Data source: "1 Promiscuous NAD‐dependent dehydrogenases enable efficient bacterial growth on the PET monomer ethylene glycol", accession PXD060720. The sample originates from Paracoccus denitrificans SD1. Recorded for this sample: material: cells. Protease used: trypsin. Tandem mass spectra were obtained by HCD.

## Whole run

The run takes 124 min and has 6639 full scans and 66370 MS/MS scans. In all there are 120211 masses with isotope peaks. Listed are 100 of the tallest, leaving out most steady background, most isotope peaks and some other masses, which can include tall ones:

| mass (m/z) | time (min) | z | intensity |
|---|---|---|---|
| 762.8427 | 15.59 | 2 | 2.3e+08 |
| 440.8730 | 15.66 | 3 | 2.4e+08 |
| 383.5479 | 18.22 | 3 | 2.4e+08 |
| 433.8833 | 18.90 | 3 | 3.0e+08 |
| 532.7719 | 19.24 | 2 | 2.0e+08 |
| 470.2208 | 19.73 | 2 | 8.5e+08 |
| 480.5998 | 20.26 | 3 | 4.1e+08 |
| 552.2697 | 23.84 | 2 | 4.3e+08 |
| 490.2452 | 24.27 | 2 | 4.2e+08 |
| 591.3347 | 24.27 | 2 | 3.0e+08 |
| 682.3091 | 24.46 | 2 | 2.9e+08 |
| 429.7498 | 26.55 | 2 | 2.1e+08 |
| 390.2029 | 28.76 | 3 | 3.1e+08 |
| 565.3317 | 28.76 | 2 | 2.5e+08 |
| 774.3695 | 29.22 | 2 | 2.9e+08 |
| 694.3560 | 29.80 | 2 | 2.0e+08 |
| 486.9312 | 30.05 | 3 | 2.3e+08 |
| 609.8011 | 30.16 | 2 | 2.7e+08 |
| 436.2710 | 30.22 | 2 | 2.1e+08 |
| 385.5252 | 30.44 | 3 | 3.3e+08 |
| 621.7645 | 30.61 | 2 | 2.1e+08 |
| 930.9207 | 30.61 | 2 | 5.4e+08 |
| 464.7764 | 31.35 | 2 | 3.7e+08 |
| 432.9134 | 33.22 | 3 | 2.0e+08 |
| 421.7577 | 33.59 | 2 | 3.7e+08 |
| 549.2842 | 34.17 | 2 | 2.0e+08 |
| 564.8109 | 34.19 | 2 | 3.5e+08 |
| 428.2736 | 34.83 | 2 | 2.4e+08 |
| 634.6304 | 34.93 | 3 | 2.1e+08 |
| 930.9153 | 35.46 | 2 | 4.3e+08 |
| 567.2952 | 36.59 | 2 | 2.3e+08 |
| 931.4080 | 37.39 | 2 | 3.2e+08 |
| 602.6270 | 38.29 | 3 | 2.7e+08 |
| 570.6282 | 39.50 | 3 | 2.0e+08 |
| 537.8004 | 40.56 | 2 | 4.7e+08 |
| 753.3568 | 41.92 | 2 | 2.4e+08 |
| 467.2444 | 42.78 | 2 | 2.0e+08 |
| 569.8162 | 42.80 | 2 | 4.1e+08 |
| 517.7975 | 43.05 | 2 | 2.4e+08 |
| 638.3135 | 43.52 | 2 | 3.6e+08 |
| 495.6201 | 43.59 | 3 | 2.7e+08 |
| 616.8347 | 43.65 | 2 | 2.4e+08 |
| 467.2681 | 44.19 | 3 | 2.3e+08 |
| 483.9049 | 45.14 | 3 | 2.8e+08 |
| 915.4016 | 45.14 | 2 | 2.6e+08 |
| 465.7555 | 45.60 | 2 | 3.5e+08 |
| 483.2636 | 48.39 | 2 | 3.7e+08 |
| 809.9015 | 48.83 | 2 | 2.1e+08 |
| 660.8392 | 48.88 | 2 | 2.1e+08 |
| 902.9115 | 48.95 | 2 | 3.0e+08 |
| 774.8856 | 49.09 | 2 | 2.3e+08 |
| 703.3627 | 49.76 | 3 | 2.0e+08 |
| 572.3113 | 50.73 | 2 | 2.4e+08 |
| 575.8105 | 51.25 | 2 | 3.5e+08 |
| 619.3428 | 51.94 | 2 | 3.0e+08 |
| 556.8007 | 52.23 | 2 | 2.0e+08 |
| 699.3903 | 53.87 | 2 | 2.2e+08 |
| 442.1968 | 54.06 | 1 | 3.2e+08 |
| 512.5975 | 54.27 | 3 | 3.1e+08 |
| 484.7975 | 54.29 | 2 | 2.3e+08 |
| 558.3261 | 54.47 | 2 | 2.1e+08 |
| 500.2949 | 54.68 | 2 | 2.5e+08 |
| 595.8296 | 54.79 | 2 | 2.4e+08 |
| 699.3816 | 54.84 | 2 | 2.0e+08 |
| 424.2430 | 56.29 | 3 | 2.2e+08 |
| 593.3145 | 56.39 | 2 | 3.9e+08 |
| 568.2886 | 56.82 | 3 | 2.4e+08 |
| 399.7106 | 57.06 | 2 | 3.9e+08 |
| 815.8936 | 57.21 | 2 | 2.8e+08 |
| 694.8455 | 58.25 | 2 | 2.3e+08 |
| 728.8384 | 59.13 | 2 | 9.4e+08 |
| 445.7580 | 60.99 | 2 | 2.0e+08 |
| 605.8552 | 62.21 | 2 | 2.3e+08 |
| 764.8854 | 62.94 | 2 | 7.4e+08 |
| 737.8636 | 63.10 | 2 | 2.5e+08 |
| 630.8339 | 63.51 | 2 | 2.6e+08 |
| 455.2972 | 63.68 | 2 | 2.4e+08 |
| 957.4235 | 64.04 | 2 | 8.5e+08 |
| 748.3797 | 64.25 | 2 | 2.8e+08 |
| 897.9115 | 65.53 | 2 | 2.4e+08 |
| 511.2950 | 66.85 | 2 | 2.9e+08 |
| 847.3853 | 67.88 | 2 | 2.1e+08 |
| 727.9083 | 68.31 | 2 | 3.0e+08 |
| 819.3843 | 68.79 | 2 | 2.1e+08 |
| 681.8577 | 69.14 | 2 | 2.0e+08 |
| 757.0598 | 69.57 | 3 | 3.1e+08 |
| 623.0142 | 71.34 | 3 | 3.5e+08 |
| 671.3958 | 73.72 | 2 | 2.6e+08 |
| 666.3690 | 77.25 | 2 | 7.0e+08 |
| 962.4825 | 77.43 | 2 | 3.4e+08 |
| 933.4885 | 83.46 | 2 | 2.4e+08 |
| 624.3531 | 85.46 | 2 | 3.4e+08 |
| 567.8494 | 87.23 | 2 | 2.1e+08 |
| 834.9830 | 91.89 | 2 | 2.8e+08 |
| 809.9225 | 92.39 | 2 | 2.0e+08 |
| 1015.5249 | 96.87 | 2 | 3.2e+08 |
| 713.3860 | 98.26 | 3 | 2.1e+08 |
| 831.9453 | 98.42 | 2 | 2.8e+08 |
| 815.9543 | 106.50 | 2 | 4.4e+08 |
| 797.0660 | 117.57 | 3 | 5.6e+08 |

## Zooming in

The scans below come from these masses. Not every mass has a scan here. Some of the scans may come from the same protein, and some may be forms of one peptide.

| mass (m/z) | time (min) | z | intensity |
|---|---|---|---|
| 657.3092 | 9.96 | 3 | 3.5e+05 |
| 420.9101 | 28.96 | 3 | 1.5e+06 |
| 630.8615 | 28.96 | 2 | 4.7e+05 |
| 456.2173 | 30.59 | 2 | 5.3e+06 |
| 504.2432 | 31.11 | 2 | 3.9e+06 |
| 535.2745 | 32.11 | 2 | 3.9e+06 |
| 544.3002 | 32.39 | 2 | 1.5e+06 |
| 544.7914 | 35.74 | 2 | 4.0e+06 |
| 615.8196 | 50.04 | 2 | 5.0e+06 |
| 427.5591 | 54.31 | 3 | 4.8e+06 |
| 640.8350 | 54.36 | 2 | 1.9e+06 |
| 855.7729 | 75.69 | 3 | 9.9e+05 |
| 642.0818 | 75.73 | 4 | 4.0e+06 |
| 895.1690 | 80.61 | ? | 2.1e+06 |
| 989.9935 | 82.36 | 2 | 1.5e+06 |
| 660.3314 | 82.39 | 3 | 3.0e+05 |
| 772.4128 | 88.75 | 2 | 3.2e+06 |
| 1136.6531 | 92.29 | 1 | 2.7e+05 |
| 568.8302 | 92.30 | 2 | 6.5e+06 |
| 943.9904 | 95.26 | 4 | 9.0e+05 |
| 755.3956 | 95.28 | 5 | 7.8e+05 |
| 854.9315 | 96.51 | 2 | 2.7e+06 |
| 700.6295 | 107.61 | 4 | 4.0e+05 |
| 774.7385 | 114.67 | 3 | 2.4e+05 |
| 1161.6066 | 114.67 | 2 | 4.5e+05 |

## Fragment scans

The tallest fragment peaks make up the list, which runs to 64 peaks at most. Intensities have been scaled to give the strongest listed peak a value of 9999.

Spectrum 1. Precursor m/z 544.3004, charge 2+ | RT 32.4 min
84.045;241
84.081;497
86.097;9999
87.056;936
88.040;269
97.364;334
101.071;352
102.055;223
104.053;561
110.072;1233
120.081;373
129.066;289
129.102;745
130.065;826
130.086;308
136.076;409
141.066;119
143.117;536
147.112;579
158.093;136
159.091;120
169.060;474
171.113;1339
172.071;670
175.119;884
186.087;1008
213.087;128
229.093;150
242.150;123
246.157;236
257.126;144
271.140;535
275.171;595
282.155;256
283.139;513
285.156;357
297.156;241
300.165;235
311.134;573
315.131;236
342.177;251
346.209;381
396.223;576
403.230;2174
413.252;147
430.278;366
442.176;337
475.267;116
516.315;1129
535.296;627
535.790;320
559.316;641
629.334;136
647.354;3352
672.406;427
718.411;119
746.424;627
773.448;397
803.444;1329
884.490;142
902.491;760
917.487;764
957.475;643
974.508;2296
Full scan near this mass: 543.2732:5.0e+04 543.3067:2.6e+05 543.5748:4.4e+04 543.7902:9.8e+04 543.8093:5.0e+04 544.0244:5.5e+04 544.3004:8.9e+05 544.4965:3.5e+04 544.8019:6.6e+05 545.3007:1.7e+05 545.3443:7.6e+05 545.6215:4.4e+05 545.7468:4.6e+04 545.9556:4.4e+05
Possible sequences:
  IGNGVMIGAGAK, probability 0.99
Identified fragments: 147.11: y(1), 275.17: y(3), 346.21: y(4), 403.23: y(5), 516.32: y(6), 647.35: y(7), 746.42: y(8), 803.44: y(9), 917.49: y(10), 974.51: y(11), 171.11: b(2), 285.16: b(3), 342.18: b(4), 129.10: y(1)-H2O, 130.09: y(1)-NH3, 957.48: y(11)-NH3, 143.12: a(2), 535.30: prec-H2O 2+, 535.79: prec-NH3 2+, 101.07: internal GA-CO, 129.07: internal GA, 172.07: internal GN, 186.09: internal GAG, 229.09: internal GNG, 242.15: internal IGA, 257.13: internal GAGA, 271.14: internal NGV, 84.08: imm K-NH3, 86.10: imm L/I, 87.06: imm N, 104.05: imm M

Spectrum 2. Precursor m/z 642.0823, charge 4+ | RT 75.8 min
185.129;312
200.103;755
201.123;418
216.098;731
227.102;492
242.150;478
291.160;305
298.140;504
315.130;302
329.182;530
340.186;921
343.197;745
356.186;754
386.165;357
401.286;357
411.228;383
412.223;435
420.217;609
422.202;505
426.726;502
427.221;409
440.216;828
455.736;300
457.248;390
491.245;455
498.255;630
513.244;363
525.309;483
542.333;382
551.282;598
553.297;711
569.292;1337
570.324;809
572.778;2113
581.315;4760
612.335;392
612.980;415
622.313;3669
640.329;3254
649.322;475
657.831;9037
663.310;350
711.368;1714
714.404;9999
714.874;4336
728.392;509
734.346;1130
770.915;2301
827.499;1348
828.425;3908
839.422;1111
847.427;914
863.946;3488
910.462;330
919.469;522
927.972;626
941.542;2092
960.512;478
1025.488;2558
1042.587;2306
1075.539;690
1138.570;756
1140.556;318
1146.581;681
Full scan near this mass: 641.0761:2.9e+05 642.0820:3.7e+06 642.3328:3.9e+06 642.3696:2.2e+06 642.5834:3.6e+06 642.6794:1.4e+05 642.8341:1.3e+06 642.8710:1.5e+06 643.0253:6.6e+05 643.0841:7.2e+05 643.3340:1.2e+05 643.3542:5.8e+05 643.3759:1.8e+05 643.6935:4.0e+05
Possible sequences:
  APELSAAAQADLLAVYERDPATHR, probability 0.95
Identified fragments: 581.32: y(5), 291.16: y(5) 2+, 426.73: y(7) 2+, 491.25: y(8) 2+, 572.78: y(9) 2+, 622.31: y(10) 2+, 657.83: y(11) 2+, 770.92: y(13) 2+, 828.43: y(14) 2+, 863.95: y(15) 2+, 927.97: y(16) 2+, 298.14: b(3), 411.23: b(4), 498.26: b(5), 569.29: b(6), 640.33: b(7), 711.37: b(8), 839.42: b(9), 910.46: b(10), 1025.49: b(11), 1138.57: b(12), 649.32: y(11)-NH3 2+, 919.47: y(16)-NH3 2+, 551.28: b(6)-H2O, 612.34: a(7), 185.13: internal LA, 200.10: internal AQ, 201.12: internal LS, 227.10: internal PE, 315.13: internal QAD, 340.19: internal PEL, 343.20: internal LSAA, 386.17: internal AQAD, 427.22: internal PELS

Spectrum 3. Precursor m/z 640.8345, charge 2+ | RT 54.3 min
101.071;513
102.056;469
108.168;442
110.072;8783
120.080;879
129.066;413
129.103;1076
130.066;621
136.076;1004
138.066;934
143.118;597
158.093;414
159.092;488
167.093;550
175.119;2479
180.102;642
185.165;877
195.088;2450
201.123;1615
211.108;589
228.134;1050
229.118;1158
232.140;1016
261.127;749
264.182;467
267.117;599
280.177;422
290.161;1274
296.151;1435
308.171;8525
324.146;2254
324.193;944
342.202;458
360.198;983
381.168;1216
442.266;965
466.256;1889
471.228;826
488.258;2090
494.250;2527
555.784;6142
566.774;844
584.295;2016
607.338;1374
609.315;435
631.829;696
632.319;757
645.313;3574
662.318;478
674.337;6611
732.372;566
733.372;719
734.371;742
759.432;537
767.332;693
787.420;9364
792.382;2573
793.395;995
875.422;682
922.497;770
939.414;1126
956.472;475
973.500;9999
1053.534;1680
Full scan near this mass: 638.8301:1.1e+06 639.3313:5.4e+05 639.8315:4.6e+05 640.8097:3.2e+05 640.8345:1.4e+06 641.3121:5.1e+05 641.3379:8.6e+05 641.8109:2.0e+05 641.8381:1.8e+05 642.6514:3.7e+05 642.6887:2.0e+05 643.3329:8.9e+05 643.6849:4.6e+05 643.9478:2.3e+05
Possible sequences:
  IGHWLWQQGR, probability 0.99
Identified fragments: 175.12: y(1), 232.14: y(2), 360.20: y(3), 488.26: y(4), 674.34: y(5), 787.42: y(6), 973.50: y(7), 555.78: y(8) 2+, 584.30: y(9) 2+, 308.17: b(3), 494.25: b(4), 607.34: b(5), 158.09: y(1)-NH3, 471.23: y(4)-NH3, 956.47: y(7)-NH3, 290.16: b(3)-H2O, 143.12: a(2), 280.18: a(3), 466.26: a(4), 631.83: prec-H2O 2+, 632.32: prec-NH3 2+, 167.09: internal GH-CO, 195.09: internal GH, 296.15: internal HW-CO, 324.15: internal HW, 381.17: internal GHW, 101.07: imm Q, 110.07: imm H, 159.09: imm W

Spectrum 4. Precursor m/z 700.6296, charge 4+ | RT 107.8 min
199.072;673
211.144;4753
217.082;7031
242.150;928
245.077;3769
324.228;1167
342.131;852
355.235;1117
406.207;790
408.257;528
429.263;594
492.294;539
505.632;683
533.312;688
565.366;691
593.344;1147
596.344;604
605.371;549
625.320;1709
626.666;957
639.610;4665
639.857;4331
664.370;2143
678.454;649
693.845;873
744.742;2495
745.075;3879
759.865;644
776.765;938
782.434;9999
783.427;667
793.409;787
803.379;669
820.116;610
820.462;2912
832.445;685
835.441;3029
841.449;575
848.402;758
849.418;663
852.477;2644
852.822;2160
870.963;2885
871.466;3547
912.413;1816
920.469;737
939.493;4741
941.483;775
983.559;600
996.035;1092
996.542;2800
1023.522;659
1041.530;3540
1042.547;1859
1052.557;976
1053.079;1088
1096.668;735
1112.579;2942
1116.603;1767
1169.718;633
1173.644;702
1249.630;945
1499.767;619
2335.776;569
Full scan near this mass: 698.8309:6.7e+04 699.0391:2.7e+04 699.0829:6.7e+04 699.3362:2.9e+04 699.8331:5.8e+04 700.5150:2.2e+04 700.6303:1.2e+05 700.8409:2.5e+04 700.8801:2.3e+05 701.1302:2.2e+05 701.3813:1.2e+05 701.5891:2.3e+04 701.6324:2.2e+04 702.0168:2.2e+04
Possible sequences:
  DEPLLGALIHAGLLHHATFEAALAYR, probability 0.99
Identified fragments: 593.34: y(5), 664.37: y(6), 793.41: y(7), 1041.53: y(9), 1112.58: y(10), 1249.63: y(11), 693.85: y(12) 2+, 1499.77: y(13), 835.44: y(15) 2+, 870.96: y(16) 2+, 939.49: y(17) 2+, 626.67: y(17) 3+, 996.04: y(18) 2+, 1052.56: y(19) 2+, 1116.60: y(21) 2+, 744.74: y(21) 3+, 782.43: y(22) 3+, 820.12: y(23) 3+, 852.48: y(24) 3+, 639.61: y(24) 4+, 245.08: b(2), 342.13: b(3), 625.32: b(6), 1023.52: y(9)-H2O, 217.08: a(2), 211.14: internal PL, 242.15: internal LGA, 324.23: internal PLL, 355.24: internal LLGA, 639.86: y(24) 4+ isotope, 745.08: y(21) 3+ isotope, 871.47: y(16) 2+ isotope

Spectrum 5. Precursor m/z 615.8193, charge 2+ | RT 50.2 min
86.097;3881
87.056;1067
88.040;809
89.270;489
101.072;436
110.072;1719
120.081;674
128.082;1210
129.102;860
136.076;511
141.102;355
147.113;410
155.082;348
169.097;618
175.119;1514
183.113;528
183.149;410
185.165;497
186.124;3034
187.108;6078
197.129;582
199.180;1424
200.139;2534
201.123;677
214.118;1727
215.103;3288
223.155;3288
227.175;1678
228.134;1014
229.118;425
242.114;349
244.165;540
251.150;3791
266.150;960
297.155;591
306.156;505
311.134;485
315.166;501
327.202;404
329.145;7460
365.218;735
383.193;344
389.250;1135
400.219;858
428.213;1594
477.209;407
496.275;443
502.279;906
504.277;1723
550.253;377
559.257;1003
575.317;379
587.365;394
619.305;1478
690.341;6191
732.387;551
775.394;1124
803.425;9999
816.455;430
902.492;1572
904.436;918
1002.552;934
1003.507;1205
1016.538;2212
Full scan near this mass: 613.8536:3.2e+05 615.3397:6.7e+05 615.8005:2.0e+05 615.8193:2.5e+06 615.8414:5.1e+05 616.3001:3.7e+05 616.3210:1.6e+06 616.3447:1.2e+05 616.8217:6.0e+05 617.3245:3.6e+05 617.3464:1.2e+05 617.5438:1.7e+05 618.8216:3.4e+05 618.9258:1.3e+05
Possible sequences:
  DVNVLADDTIR, probability 0.99
Identified fragments: 175.12: y(1), 389.25: y(3), 504.28: y(4), 619.31: y(5), 690.34: y(6), 803.43: y(7), 902.49: y(8), 1016.54: y(9), 215.10: b(2), 329.15: b(3), 428.21: b(4), 311.13: b(3)-H2O, 88.04: a(1), 187.11: a(2), 400.22: a(4), 186.12: internal VN-CO, 214.12: internal VN, 327.20: internal NVL, 86.10: imm L/I, 87.06: imm N

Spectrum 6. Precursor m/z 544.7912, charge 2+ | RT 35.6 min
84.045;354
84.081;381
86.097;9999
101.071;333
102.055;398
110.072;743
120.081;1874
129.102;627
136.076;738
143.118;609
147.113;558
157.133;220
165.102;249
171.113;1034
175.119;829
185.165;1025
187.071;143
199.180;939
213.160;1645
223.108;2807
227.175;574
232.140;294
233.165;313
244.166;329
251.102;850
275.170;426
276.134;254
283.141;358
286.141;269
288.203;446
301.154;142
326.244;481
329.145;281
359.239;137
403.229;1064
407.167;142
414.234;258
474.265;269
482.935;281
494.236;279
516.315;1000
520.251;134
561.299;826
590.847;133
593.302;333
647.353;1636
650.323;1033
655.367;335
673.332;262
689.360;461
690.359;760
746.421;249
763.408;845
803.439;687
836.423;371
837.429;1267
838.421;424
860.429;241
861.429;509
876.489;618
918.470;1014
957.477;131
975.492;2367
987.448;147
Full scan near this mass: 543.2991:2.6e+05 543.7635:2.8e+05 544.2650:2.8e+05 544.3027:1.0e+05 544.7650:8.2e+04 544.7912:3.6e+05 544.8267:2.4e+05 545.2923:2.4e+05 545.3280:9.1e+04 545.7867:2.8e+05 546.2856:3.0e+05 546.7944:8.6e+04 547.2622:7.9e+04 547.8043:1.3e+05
Against scan 1, the neutral mass is about 0.98 Da heavier. Shared peaks include that scan's b(2), y(1), y(3), y(5), y(6), y(7), y(8) and y(9). Moved by the same mass: that scan's b(3) to 286.14, y(10) to 918.47, y(11) to 975.49.
Possible sequences:
  IGN[Deamidated]GVMIGAGAK, probability 0.99
Identified fragments: 147.11: y(1), 275.17: y(3), 403.23: y(5), 516.32: y(6), 647.35: y(7), 746.42: y(8), 803.44: y(9), 918.47: y(10), 975.49: y(11), 171.11: b(2), 286.14: b(3), 129.10: y(1)-H2O, 143.12: a(2), 329.15: internal GN[Deamidated]GV, 84.08: imm K-NH3, 86.10: imm L/I

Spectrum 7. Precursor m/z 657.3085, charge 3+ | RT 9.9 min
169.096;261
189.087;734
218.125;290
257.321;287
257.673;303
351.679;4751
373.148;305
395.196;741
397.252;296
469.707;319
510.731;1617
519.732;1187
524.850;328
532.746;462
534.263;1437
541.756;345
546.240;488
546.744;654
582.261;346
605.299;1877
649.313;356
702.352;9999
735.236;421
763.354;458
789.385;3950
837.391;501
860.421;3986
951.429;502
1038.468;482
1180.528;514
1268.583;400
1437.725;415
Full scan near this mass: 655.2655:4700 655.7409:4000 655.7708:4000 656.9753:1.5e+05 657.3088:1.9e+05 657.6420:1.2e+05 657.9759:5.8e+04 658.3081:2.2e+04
Possible sequences: unknown

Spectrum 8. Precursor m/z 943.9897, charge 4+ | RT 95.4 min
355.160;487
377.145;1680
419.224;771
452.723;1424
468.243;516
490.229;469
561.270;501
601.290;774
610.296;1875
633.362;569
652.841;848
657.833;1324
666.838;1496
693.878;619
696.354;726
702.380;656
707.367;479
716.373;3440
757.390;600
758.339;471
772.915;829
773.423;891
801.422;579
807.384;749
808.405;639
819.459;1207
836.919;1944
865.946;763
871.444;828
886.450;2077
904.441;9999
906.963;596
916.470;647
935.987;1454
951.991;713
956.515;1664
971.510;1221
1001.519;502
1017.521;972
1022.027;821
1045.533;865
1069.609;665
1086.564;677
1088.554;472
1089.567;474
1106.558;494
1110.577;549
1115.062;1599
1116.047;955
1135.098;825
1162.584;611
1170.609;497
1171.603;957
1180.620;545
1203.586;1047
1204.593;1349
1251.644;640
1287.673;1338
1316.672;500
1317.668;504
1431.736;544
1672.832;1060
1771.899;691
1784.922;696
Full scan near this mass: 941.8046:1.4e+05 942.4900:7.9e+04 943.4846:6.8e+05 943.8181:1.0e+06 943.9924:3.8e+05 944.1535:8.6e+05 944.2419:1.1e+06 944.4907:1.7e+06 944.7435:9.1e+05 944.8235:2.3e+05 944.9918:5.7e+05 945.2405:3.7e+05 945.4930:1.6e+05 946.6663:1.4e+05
Possible sequences:
  IGTGVMIDHAHSIVIGETAVVGNDVSMLHSVTLGGTGK, probability 0.90
Identified fragments: 419.22: y(5), 633.36: y(7), 819.46: y(9), 956.52: y(10), 1069.61: y(11), 1287.67: y(13), 693.88: y(14) 2+, 808.41: y(16) 2+, 1672.83: y(17), 836.92: y(17) 2+, 1771.90: y(18), 886.45: y(18) 2+, 935.99: y(19) 2+, 971.51: y(20) 2+, 1022.03: y(21) 2+, 1086.56: y(22) 2+, 1115.06: y(23) 2+, 1171.60: y(24) 2+, 610.30: b(12) 2+, 666.84: b(13) 2+, 1431.74: b(14), 716.37: b(14) 2+, 772.92: b(15) 2+, 801.42: b(16) 2+, 865.95: b(17) 2+, 916.47: b(18) 2+, 951.99: b(19) 2+, 1001.52: b(20) 2+, 1106.56: y(23)-NH3 2+, 1162.58: y(24)-H2O 2+, 601.29: b(12)-H2O 2+, 657.83: b(13)-H2O 2+, 707.37: b(14)-H2O 2+, 773.42: b(15) 2+ isotope

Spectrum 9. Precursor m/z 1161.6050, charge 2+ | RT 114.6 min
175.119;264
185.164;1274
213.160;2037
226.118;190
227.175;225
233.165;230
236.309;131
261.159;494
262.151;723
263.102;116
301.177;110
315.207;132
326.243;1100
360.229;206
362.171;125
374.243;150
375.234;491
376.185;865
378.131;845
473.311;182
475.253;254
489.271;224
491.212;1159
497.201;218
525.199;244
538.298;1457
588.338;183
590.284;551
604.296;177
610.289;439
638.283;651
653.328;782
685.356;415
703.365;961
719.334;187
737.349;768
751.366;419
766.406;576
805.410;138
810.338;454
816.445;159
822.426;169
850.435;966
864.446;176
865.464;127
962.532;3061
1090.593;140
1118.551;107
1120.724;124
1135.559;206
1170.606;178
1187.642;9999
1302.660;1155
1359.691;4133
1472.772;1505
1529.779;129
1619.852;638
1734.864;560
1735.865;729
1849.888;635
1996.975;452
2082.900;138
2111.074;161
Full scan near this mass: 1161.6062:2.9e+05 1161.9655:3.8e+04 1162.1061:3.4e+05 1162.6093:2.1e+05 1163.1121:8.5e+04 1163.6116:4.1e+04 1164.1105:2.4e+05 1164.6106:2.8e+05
Possible sequences:
  VILFDDFLGDPQPVLDYLSR, probability 0.99
Identified fragments: 175.12: y(1), 262.15: y(2), 375.23: y(3), 538.30: y(4), 653.33: y(5), 766.41: y(6), 865.46: y(7), 962.53: y(8), 1090.59: y(9), 1187.64: y(10), 1302.66: y(11), 1359.69: y(12), 1472.77: y(13), 1619.85: y(14), 1734.86: y(15), 1849.89: y(16), 1996.98: y(17), 213.16: b(2), 326.24: b(3), 473.31: b(4), 588.34: b(5), 703.37: b(6), 850.44: b(7), 1135.56: b(10), 1170.61: y(10)-NH3, 685.36: b(6)-H2O, 185.16: a(2), 226.12: internal PQ, 227.18: internal IL, 233.17: internal LF-CO, 261.16: internal LF, 263.10: internal FD, 374.24: internal ILF, 376.19: internal LFD, 378.13: internal FDD, 489.27: internal ILFD, 491.21: internal LFDD, 525.20: internal FDDF, 1735.87: y(15) isotope

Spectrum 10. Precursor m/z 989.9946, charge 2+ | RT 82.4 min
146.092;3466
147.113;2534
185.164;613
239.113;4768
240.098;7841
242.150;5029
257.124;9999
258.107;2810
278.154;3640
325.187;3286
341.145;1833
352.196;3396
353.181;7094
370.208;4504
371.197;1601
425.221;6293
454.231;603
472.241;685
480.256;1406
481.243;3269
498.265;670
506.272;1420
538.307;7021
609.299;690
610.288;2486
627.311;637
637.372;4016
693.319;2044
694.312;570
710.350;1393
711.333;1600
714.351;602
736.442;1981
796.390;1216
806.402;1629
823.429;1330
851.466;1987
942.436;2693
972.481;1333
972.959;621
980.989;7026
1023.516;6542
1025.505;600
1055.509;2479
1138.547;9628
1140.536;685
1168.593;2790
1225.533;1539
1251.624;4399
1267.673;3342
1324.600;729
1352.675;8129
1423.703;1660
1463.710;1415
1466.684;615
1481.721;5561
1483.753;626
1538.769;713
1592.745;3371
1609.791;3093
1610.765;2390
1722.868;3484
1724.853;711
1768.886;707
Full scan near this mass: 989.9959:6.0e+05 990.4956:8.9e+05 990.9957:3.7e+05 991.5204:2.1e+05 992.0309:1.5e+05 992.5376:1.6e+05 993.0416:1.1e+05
Possible sequences:
  QQIQETIDGDDVVLFMK, probability 0.99
Identified fragments: 147.11: y(1), 278.15: y(2), 425.22: y(3), 538.31: y(4), 637.37: y(5), 736.44: y(6), 851.47: y(7), 1023.52: y(9), 1138.55: y(10), 1251.62: y(11), 1352.68: y(12), 1481.72: y(13), 1609.79: y(14), 1722.87: y(15), 257.12: b(2), 370.21: b(3), 498.27: b(4), 627.31: b(5), 1463.71: y(13)-H2O, 1592.75: y(14)-NH3, 796.39: y(14)-H2O 2+, 239.11: b(2)-H2O, 240.10: b(2)-NH3, 352.20: b(3)-H2O, 353.18: b(3)-NH3, 480.26: b(4)-H2O, 481.24: b(4)-NH3, 609.30: b(5)-H2O, 610.29: b(5)-NH3, 710.35: b(6)-H2O, 711.33: b(6)-NH3, 823.43: b(7)-H2O, 1225.53: b(11)-H2O, 1324.60: b(12)-H2O, 980.99: prec-H2O 2+, 242.15: internal QI, 258.11: internal QE, 472.24: internal IQET

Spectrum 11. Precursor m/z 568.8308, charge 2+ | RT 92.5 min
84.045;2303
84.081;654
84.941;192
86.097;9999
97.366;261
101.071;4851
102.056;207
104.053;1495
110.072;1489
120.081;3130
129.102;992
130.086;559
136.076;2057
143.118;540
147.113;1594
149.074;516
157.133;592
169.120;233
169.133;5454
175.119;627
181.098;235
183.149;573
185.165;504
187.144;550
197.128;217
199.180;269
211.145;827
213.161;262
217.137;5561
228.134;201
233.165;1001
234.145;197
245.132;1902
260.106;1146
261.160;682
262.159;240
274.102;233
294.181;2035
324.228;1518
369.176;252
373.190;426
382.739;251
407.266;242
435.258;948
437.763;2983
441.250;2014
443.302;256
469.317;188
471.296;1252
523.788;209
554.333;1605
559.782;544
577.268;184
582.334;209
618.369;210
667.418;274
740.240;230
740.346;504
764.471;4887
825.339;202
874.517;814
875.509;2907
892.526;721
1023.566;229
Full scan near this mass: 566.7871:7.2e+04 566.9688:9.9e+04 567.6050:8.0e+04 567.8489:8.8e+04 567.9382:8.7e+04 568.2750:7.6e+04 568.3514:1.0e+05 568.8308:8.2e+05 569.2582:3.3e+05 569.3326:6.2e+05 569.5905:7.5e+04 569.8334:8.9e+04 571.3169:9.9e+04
Possible sequences:
  LMQPILFFK, probability 0.99
Identified fragments: 147.11: y(1), 294.18: y(2), 441.25: y(3), 554.33: y(4), 667.42: y(5), 764.47: y(6), 382.74: y(6) 2+, 892.53: y(7), 1023.57: y(8), 245.13: b(2), 373.19: b(3), 129.10: y(1)-H2O, 130.09: y(1)-NH3, 875.51: y(7)-NH3, 217.14: a(2), 183.15: internal PI-CO, 211.15: internal PI, 233.17: internal LF-CO, 260.11: internal MQ, 261.16: internal LF, 324.23: internal PIL, 471.30: internal PILF, 618.37: internal PILFF, 84.05: imm Q-NH3, 84.08: imm K-NH3, 86.10: imm L/I, 101.07: imm Q, 104.05: imm M, 120.08: imm F

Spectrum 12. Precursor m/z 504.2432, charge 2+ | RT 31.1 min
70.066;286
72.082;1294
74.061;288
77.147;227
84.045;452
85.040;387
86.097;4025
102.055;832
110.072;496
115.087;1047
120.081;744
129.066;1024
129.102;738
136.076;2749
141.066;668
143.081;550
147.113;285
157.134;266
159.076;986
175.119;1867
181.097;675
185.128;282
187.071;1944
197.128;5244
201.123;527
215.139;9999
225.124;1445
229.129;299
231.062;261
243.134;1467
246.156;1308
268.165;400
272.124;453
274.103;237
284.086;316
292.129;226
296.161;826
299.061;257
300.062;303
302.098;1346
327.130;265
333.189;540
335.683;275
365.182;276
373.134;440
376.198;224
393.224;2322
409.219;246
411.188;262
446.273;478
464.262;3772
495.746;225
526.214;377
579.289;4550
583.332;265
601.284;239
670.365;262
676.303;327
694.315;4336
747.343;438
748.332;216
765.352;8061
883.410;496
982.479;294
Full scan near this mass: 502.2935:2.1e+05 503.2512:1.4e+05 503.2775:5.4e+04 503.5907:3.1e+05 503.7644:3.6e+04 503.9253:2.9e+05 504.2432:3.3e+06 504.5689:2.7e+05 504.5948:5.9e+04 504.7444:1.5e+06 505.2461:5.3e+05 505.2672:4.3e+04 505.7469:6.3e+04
Possible sequences:
  EIADDAFAR, probability 0.99
Identified fragments: 175.12: y(1), 246.16: y(2), 393.22: y(3), 464.26: y(4), 579.29: y(5), 694.32: y(6), 765.35: y(7), 243.13: b(2), 229.13: y(2)-NH3, 376.20: y(3)-NH3, 676.30: y(6)-H2O, 747.34: y(7)-H2O, 748.33: y(7)-NH3, 225.12: b(2)-H2O, 296.16: b(3)-H2O, 411.19: b(4)-H2O, 526.21: b(5)-H2O, 102.06: a(1), 215.14: a(2), 157.13: internal IA-CO, 159.08: internal AD-CO, 185.13: internal IA, 187.07: internal AD, 231.06: internal DD, 302.10: internal ADD, 373.13: internal ADDA, 84.05: imm E-H2O, 86.10: imm L/I, 120.08: imm F
Likely interfering peptide: YQETGDFSHLGTR (3+, m/z 504.23): 292.13: b(2), 333.19: y(3), 446.27: y(4), 583.33: y(5), 670.37: y(6)

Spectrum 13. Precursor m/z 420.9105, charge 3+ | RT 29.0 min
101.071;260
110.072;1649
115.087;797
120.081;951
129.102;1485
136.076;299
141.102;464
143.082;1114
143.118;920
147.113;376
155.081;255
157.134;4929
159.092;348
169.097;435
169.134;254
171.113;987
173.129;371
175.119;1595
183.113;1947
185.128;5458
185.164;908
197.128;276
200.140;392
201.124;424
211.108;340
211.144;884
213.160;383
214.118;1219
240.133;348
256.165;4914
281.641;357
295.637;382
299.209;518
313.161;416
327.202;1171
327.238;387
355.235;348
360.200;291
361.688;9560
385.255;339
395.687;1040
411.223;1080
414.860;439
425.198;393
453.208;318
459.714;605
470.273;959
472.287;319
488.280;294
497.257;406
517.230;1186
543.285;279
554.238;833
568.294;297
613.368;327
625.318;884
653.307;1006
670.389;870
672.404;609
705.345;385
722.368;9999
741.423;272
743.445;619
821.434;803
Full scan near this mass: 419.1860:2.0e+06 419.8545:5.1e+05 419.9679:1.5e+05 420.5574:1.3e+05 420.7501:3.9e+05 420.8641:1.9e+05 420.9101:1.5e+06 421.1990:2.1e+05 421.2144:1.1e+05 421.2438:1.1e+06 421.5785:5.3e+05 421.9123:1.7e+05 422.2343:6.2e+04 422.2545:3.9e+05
Possible sequences:
  LAAALVPGAHGQR, probability 0.99
Identified fragments: 175.12: y(1), 360.20: y(3), 497.26: y(4), 568.29: y(5), 625.32: y(6), 313.16: y(6) 2+, 722.37: y(7), 361.69: y(7) 2+, 821.43: y(8), 411.22: y(8) 2+, 185.13: b(2), 256.17: b(3), 327.20: b(4), 705.35: y(7)-NH3, 157.13: a(2), 299.21: a(4), 115.09: internal AA-CO, 143.08: internal AA, 155.08: internal PG, 169.13: internal VP-CO, 185.16: internal LV-CO, 197.13: internal VP, 213.16: internal LV, 214.12: internal AAA, 355.24: internal AALV, 101.07: imm Q, 110.07: imm H

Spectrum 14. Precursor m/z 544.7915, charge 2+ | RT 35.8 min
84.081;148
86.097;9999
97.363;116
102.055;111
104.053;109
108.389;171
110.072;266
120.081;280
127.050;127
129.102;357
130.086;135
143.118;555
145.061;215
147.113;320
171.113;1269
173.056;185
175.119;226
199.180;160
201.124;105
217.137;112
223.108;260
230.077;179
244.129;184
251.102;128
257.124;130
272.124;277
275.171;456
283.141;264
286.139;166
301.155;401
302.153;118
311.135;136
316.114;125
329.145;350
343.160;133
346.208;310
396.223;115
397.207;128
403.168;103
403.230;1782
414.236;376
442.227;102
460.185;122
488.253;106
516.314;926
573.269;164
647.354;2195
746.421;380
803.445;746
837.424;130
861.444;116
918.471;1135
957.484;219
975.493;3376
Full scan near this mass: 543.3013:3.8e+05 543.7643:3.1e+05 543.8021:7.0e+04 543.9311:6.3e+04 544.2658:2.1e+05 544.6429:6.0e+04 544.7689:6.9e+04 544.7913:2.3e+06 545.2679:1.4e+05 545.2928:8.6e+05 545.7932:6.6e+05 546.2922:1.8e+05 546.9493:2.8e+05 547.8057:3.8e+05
The same precursor as scan 6 and at about the same time. Recurring here: scan 6's y(3), y(5), y(6), y(7), y(8), y(9), y(10) and y(11).
Possible sequences:
  IGN[Deamidated]GVMIGAGAK, probability 0.99
Identified fragments: 147.11: y(1), 275.17: y(3), 346.21: y(4), 403.23: y(5), 516.31: y(6), 647.35: y(7), 746.42: y(8), 803.45: y(9), 918.47: y(10), 975.49: y(11), 488.25: y(11) 2+, 171.11: b(2), 286.14: b(3), 343.16: b(4), 442.23: b(5), 573.27: b(6), 129.10: y(1)-H2O, 130.09: y(1)-NH3, 201.12: y(2)-NH3, 143.12: a(2), 414.24: a(5), 145.06: internal GN[Deamidated]-CO, 173.06: internal GN[Deamidated], 230.08: internal GN[Deamidated]G, 257.12: internal GAGA, 272.12: internal N[Deamidated]GV, 302.15: internal MIG, 329.15: internal GN[Deamidated]GV, 84.08: imm K-NH3, 86.10: imm L/I, 104.05: imm M

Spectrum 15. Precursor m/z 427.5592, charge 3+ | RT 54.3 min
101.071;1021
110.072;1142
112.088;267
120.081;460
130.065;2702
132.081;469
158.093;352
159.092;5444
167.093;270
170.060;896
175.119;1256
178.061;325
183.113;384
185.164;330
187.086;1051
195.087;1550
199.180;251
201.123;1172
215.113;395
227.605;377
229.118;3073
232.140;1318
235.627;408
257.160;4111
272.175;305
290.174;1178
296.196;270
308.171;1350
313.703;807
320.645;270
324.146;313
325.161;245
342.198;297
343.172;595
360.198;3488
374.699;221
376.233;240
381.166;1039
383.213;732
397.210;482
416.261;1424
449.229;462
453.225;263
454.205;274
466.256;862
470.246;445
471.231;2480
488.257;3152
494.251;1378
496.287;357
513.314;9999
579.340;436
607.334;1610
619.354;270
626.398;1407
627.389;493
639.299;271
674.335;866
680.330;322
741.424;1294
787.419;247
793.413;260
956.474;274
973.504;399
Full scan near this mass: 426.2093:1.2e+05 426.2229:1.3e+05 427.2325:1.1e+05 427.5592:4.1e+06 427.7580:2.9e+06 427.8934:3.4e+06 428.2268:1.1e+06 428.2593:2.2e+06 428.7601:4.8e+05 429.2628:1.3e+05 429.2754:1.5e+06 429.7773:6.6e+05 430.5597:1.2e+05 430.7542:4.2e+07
Same neutral mass as scan 3, at another charge and at about the same time. The peaks in common include that scan's b(5), y(1), y(2), y(3), y(4), y(5), y(6) and y(7).
Possible sequences:
  IGHWLWQQGR, probability 0.99
Identified fragments: 175.12: y(1), 232.14: y(2), 360.20: y(3), 488.26: y(4), 674.34: y(5), 787.42: y(6), 973.50: y(7), 308.17: b(3), 494.25: b(4), 607.33: b(5), 793.41: b(6), 397.21: b(6) 2+, 158.09: y(1)-NH3, 215.11: y(2)-NH3, 343.17: y(3)-NH3, 470.25: y(4)-H2O, 471.23: y(4)-NH3, 956.47: y(7)-NH3, 466.26: a(4), 579.34: a(5), 381.17: internal GHW, 101.07: imm Q, 110.07: imm H, 112.09: imm R-NH3, 159.09: imm W

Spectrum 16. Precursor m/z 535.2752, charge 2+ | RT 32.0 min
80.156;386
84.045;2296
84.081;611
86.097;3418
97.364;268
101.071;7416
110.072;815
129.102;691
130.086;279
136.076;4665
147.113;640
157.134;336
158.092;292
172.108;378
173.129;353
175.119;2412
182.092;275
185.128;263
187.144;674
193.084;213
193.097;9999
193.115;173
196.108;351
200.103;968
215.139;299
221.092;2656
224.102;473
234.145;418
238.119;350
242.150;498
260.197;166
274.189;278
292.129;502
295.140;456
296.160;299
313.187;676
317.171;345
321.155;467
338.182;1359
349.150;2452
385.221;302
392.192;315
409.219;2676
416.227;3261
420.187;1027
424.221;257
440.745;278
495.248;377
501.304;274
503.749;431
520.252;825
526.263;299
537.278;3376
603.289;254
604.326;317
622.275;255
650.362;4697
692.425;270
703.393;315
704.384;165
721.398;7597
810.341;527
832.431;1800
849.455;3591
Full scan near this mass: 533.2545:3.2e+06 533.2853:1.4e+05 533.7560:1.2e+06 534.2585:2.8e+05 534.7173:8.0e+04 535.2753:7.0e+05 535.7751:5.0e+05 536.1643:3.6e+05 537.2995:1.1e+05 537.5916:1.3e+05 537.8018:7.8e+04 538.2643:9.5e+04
Possible sequences:
  GYQALQAYR, probability 0.99
Identified fragments: 175.12: y(1), 338.18: y(2), 409.22: y(3), 537.28: y(4), 650.36: y(5), 721.40: y(6), 849.46: y(7), 221.09: b(2), 349.15: b(3), 420.19: b(4), 158.09: y(1)-NH3, 392.19: y(3)-NH3, 520.25: y(4)-NH3, 317.17: y(5)-NH3 2+, 832.43: y(7)-NH3, 193.10: a(2), 321.16: a(3), 157.13: internal AL-CO, 172.11: internal QA-CO, 185.13: internal AL, 200.10: internal QA, 242.15: internal LQ, 292.13: internal YQ, 313.19: internal QAL, 84.05: imm Q-NH3, 86.10: imm L/I, 101.07: imm Q, 136.08: imm Y

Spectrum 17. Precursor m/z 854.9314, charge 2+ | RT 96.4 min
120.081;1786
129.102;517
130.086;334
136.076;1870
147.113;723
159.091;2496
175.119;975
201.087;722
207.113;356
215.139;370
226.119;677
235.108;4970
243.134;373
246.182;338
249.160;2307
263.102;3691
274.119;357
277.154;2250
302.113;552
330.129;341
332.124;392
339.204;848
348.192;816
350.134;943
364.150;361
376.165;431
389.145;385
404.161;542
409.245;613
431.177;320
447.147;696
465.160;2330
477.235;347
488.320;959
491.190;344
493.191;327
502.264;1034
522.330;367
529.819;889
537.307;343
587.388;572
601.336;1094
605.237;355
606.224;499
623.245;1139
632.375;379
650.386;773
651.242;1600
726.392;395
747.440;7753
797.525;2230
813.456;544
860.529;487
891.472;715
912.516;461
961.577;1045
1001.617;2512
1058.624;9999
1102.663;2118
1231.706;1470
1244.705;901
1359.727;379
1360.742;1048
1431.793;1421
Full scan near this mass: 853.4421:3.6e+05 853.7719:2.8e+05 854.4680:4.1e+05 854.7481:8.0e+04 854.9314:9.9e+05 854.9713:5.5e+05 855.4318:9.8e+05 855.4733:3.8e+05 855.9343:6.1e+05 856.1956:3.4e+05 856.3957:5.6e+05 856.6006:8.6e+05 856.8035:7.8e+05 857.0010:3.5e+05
Possible sequences:
  DFSDWPTIPQLYVK, probability 0.99
Identified fragments: 147.11: y(1), 246.18: y(2), 409.25: y(3), 522.33: y(4), 650.39: y(5), 747.44: y(6), 860.53: y(7), 961.58: y(8), 1058.62: y(9), 529.82: y(9) 2+, 1244.71: y(10), 1359.73: y(11), 263.10: b(2), 350.13: b(3), 465.16: b(4), 651.24: b(5), 129.10: y(1)-H2O, 130.09: y(1)-NH3, 332.12: b(3)-H2O, 447.15: b(4)-H2O, 235.11: a(2), 623.25: a(5), 215.14: internal TI, 226.12: internal PQ, 274.12: internal DW-CO, 302.11: internal DW, 339.20: internal IPQ, 389.15: internal SDW, 502.26: internal PQLY, 537.31: internal PTIPQ, 601.34: internal PQLYV, 120.08: imm F, 136.08: imm Y, 159.09: imm W
Likely interfering peptide: IYAEETFGPIVSIIR (2+, m/z 854.47): 175.12: y(1), 277.15: b(2), 348.19: b(3), 477.24: b(4), 488.32: y(4), 587.39: y(5), 797.53: y(7), 1001.62: y(9), 1102.66: y(10), 1231.71: y(11), 1360.74: y(12), 1431.79: y(13)

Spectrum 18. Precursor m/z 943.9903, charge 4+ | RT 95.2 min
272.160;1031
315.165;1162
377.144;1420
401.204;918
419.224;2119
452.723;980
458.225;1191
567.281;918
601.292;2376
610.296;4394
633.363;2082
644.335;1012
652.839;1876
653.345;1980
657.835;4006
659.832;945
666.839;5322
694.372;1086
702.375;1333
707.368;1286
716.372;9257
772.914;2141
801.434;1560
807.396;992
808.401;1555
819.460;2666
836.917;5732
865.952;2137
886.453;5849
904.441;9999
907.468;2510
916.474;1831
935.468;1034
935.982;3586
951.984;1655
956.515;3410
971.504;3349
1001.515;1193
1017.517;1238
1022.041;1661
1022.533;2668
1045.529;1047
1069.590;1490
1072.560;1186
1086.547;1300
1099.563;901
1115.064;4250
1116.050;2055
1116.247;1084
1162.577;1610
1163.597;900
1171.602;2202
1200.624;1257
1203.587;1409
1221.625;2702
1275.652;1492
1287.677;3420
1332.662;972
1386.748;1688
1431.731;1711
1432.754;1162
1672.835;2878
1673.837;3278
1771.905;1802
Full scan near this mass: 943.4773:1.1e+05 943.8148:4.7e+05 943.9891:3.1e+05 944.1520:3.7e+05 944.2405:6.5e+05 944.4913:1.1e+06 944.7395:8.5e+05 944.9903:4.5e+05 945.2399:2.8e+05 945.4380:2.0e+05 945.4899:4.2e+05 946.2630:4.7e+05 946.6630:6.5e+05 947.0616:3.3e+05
Same precursor as scan 8 and at about the same time. Recurring here: that scan's y(18), y(18) 2+, y(19) 2+, y(20) 2+, y(21) 2+, y(22) 2+, y(23) 2+ and y(24) 2+.
Possible sequences:
  IGTGVMIDHAHSIVIGETAVVGNDVSMLHSVTLGGTGK, probability 0.99
Identified fragments: 419.22: y(5), 633.36: y(7), 819.46: y(9), 956.52: y(10), 1069.59: y(11), 1200.62: y(12), 1287.68: y(13), 644.34: y(13) 2+, 1386.75: y(14), 808.40: y(16) 2+, 1672.84: y(17), 836.92: y(17) 2+, 1771.91: y(18), 886.45: y(18) 2+, 935.98: y(19) 2+, 971.50: y(20) 2+, 1022.04: y(21) 2+, 1086.55: y(22) 2+, 1115.06: y(23) 2+, 1171.60: y(24) 2+, 272.16: b(3), 610.30: b(12) 2+, 1332.66: b(13), 666.84: b(13) 2+, 1431.73: b(14), 716.37: b(14) 2+, 772.91: b(15) 2+, 801.43: b(16) 2+, 865.95: b(17) 2+, 916.47: b(18) 2+, 951.98: b(19) 2+, 1001.52: b(20) 2+, 1162.58: y(24)-H2O 2+, 601.29: b(12)-H2O 2+, 657.84: b(13)-H2O 2+, 707.37: b(14)-H2O 2+, 907.47: b(18)-H2O 2+, 315.17: internal GTGV, 401.20: internal IGET, 1673.84: y(17) isotope

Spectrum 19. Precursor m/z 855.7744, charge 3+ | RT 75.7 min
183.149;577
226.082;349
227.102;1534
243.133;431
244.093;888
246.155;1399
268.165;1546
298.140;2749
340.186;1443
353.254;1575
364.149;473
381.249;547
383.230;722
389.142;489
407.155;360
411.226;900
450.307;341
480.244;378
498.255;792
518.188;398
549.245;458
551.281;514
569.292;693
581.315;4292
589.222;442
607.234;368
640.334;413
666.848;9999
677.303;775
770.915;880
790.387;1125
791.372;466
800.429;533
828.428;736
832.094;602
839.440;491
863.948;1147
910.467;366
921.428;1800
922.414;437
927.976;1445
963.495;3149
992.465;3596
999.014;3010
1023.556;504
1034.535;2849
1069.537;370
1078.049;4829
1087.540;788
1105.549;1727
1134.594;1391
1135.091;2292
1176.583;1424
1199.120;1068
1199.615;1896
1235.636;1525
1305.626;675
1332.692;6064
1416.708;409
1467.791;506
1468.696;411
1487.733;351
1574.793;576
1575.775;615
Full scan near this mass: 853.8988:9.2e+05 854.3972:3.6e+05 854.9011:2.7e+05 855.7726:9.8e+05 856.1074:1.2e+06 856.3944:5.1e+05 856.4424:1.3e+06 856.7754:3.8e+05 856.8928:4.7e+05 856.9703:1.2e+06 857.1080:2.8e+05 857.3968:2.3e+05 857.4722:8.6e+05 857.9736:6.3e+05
Same neutral mass as scan 2, in a different charge state and at about the same time. The peaks in common include that scan's b(6), b(7), b(10), y(5), y(13) 2+, y(14) 2+, y(15) 2+ and y(16) 2+.
Possible sequences:
  APELSAAAQADLLAVYERDPATHR, probability 0.90
Identified fragments: 581.32: y(5), 770.92: y(13) 2+, 828.43: y(14) 2+, 863.95: y(15) 2+, 927.98: y(16) 2+, 963.50: y(17) 2+, 999.01: y(18) 2+, 1034.54: y(19) 2+, 1078.05: y(20) 2+, 1134.59: y(21) 2+, 1199.12: y(22) 2+, 832.09: y(23) 3+, 298.14: b(3), 411.23: b(4), 498.26: b(5), 569.29: b(6), 640.33: b(7), 910.47: b(10), 1069.54: y(20)-NH3 2+, 480.24: b(5)-H2O, 551.28: b(6)-H2O, 383.23: a(4), 340.19: internal PEL, 1135.09: y(21) 2+ isotope, 1199.62: y(22) 2+ isotope
Likely interfering peptide: ENYEAIAMLQEMNR (2+, m/z 856.39): 244.09: b(2), 407.16: b(3), 549.25: y(4), 607.23: b(5), 677.30: y(5), 790.39: y(6), 921.43: y(7), 992.47: y(8), 1105.55: y(9), 1176.58: y(10), 1305.63: y(11), 1468.70: y(12)

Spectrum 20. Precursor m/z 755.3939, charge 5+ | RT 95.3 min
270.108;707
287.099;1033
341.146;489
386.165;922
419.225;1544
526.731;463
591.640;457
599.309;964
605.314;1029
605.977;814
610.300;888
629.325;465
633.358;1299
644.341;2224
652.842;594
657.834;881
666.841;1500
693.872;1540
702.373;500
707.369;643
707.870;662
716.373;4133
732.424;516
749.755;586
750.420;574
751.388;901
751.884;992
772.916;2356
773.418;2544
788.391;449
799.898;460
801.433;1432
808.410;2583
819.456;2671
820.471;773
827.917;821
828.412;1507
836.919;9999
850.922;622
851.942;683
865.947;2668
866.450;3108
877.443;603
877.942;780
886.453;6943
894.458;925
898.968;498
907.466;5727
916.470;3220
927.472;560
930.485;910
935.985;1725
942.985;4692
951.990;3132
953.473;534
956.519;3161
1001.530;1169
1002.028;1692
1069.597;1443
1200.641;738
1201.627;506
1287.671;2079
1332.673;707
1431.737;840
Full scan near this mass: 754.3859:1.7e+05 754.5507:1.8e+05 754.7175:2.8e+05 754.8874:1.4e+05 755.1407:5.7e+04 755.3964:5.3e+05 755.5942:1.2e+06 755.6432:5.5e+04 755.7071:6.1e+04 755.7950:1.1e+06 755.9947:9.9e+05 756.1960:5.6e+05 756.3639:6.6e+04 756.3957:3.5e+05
The same neutral mass as scan 18, in a different charge state and at about the same time. Shared peaks include that scan's y(11), y(12), y(13), y(13) 2+, y(16) 2+, y(17) 2+, y(18) 2+ and y(19) 2+.
Possible sequences:
  IGTGVMIDHAHSIVIGETAVVGNDVSMLHSVTLGGTGK, probability 0.99
Identified fragments: 419.23: y(5), 633.36: y(7), 732.42: y(8), 819.46: y(9), 956.52: y(10), 1069.60: y(11), 1200.64: y(12), 1287.67: y(13), 644.34: y(13) 2+, 693.87: y(14) 2+, 751.39: y(15) 2+, 808.41: y(16) 2+, 836.92: y(17) 2+, 886.45: y(18) 2+, 935.99: y(19) 2+, 1201.63: y(36) 3+, 610.30: b(12) 2+, 1332.67: b(13), 666.84: b(13) 2+, 1431.74: b(14), 716.37: b(14) 2+, 772.92: b(15) 2+, 801.43: b(16) 2+, 865.95: b(17) 2+, 916.47: b(18) 2+, 951.99: b(19) 2+, 1001.53: b(20) 2+, 799.90: y(16)-NH3 2+, 827.92: y(17)-H2O 2+, 828.41: y(17)-NH3 2+, 877.44: y(18)-H2O 2+, 877.94: y(18)-NH3 2+, 927.47: y(19)-NH3 2+, 657.83: b(13)-H2O 2+, 707.37: b(14)-H2O 2+, 907.47: b(18)-H2O 2+, 942.99: b(19)-H2O 2+, 287.10: internal GND, 386.17: internal VGND, 707.87: b(14)-H2O 2+ isotope, 751.88: y(15) 2+ isotope, 773.42: b(15) 2+ isotope, 866.45: b(17) 2+ isotope, 1002.03: b(20) 2+ isotope

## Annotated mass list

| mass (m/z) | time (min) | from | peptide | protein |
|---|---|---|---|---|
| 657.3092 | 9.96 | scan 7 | unknown | - |
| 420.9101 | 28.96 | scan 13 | LAAALVPGAHGQR | DUF58 domain-containing protein (A1B8X4) |
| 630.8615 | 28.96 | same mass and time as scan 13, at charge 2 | LAAALVPGAHGQR | DUF58 domain-containing protein (A1B8X4) |
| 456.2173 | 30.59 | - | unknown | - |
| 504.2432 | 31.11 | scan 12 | EIADDAFAR | Serine acetyltransferase (A1B625) |
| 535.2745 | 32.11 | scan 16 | GYQALQAYR | Serine acetyltransferase (A1B625) |
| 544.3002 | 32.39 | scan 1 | IGNGVMIGAGAK | Serine acetyltransferase (A1B625) |
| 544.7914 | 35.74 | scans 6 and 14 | IGN[Deamidated]GVMIGAGAK | Serine acetyltransferase (A1B625) |
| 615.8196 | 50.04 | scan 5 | DVNVLADDTIR | Glutaredoxin (A1B1U9) |
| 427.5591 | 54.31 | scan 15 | IGHWLWQQGR | Serine acetyltransferase (A1B625) |
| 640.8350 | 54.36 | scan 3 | IGHWLWQQGR | Serine acetyltransferase (A1B625) |
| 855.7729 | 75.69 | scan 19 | APELSAAAQADLLAVYERDPATHR | Serine acetyltransferase (A1B625) |
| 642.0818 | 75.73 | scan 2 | APELSAAAQADLLAVYERDPATHR | Serine acetyltransferase (A1B625) |
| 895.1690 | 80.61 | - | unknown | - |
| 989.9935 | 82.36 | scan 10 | QQIQETIDGDDVVLFMK | Glutaredoxin (A1B1U9) |
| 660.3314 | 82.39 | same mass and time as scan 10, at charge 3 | QQIQETIDGDDVVLFMK | Glutaredoxin (A1B1U9) |
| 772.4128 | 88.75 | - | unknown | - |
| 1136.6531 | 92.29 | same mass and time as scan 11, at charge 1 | LMQPILFFK | Serine acetyltransferase (A1B625) |
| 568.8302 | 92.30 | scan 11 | LMQPILFFK | Serine acetyltransferase (A1B625) |
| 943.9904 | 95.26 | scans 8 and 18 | IGTGVMIDHAHSIVIGETAVVGNDVSMLHSVTLGGTGK | Serine acetyltransferase (A1B625) |
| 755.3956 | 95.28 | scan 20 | IGTGVMIDHAHSIVIGETAVVGNDVSMLHSVTLGGTGK | Serine acetyltransferase (A1B625) |
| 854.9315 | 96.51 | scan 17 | DFSDWPTIPQLYVK | Glutaredoxin (A1B1U9) |
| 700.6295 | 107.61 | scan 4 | DEPLLGALIHAGLLHHATFEAALAYR | Serine acetyltransferase (A1B625) |
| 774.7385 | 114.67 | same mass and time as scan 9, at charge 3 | VILFDDFLGDPQPVLDYLSR | DUF58 domain-containing protein (A1B8X4) |
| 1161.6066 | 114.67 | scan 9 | VILFDDFLGDPQPVLDYLSR | DUF58 domain-containing protein (A1B8X4) |

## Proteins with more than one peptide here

- Scans 1, 2, 3, 4, 6, 8, 11, 12, 14, 15, 16, 18, 19 and 20: 8 peptides of Serine acetyltransferase (Pden_2885, A1B625). These scans cover residues 36-61, 78-138, 163-200 and 209-220 of its 279 residues.
- Scans 5, 10 and 17: 3 peptides of Glutaredoxin (Pden_1392, A1B1U9). These scans cover residues 6-22, 49-59 and 64-77 of its 120 residues.
- Scans 9 and 13: 2 peptides of DUF58 domain-containing protein (Pden_3902, A1B8X4). These scans cover residues 29-41 and 176-195 of its 289 residues.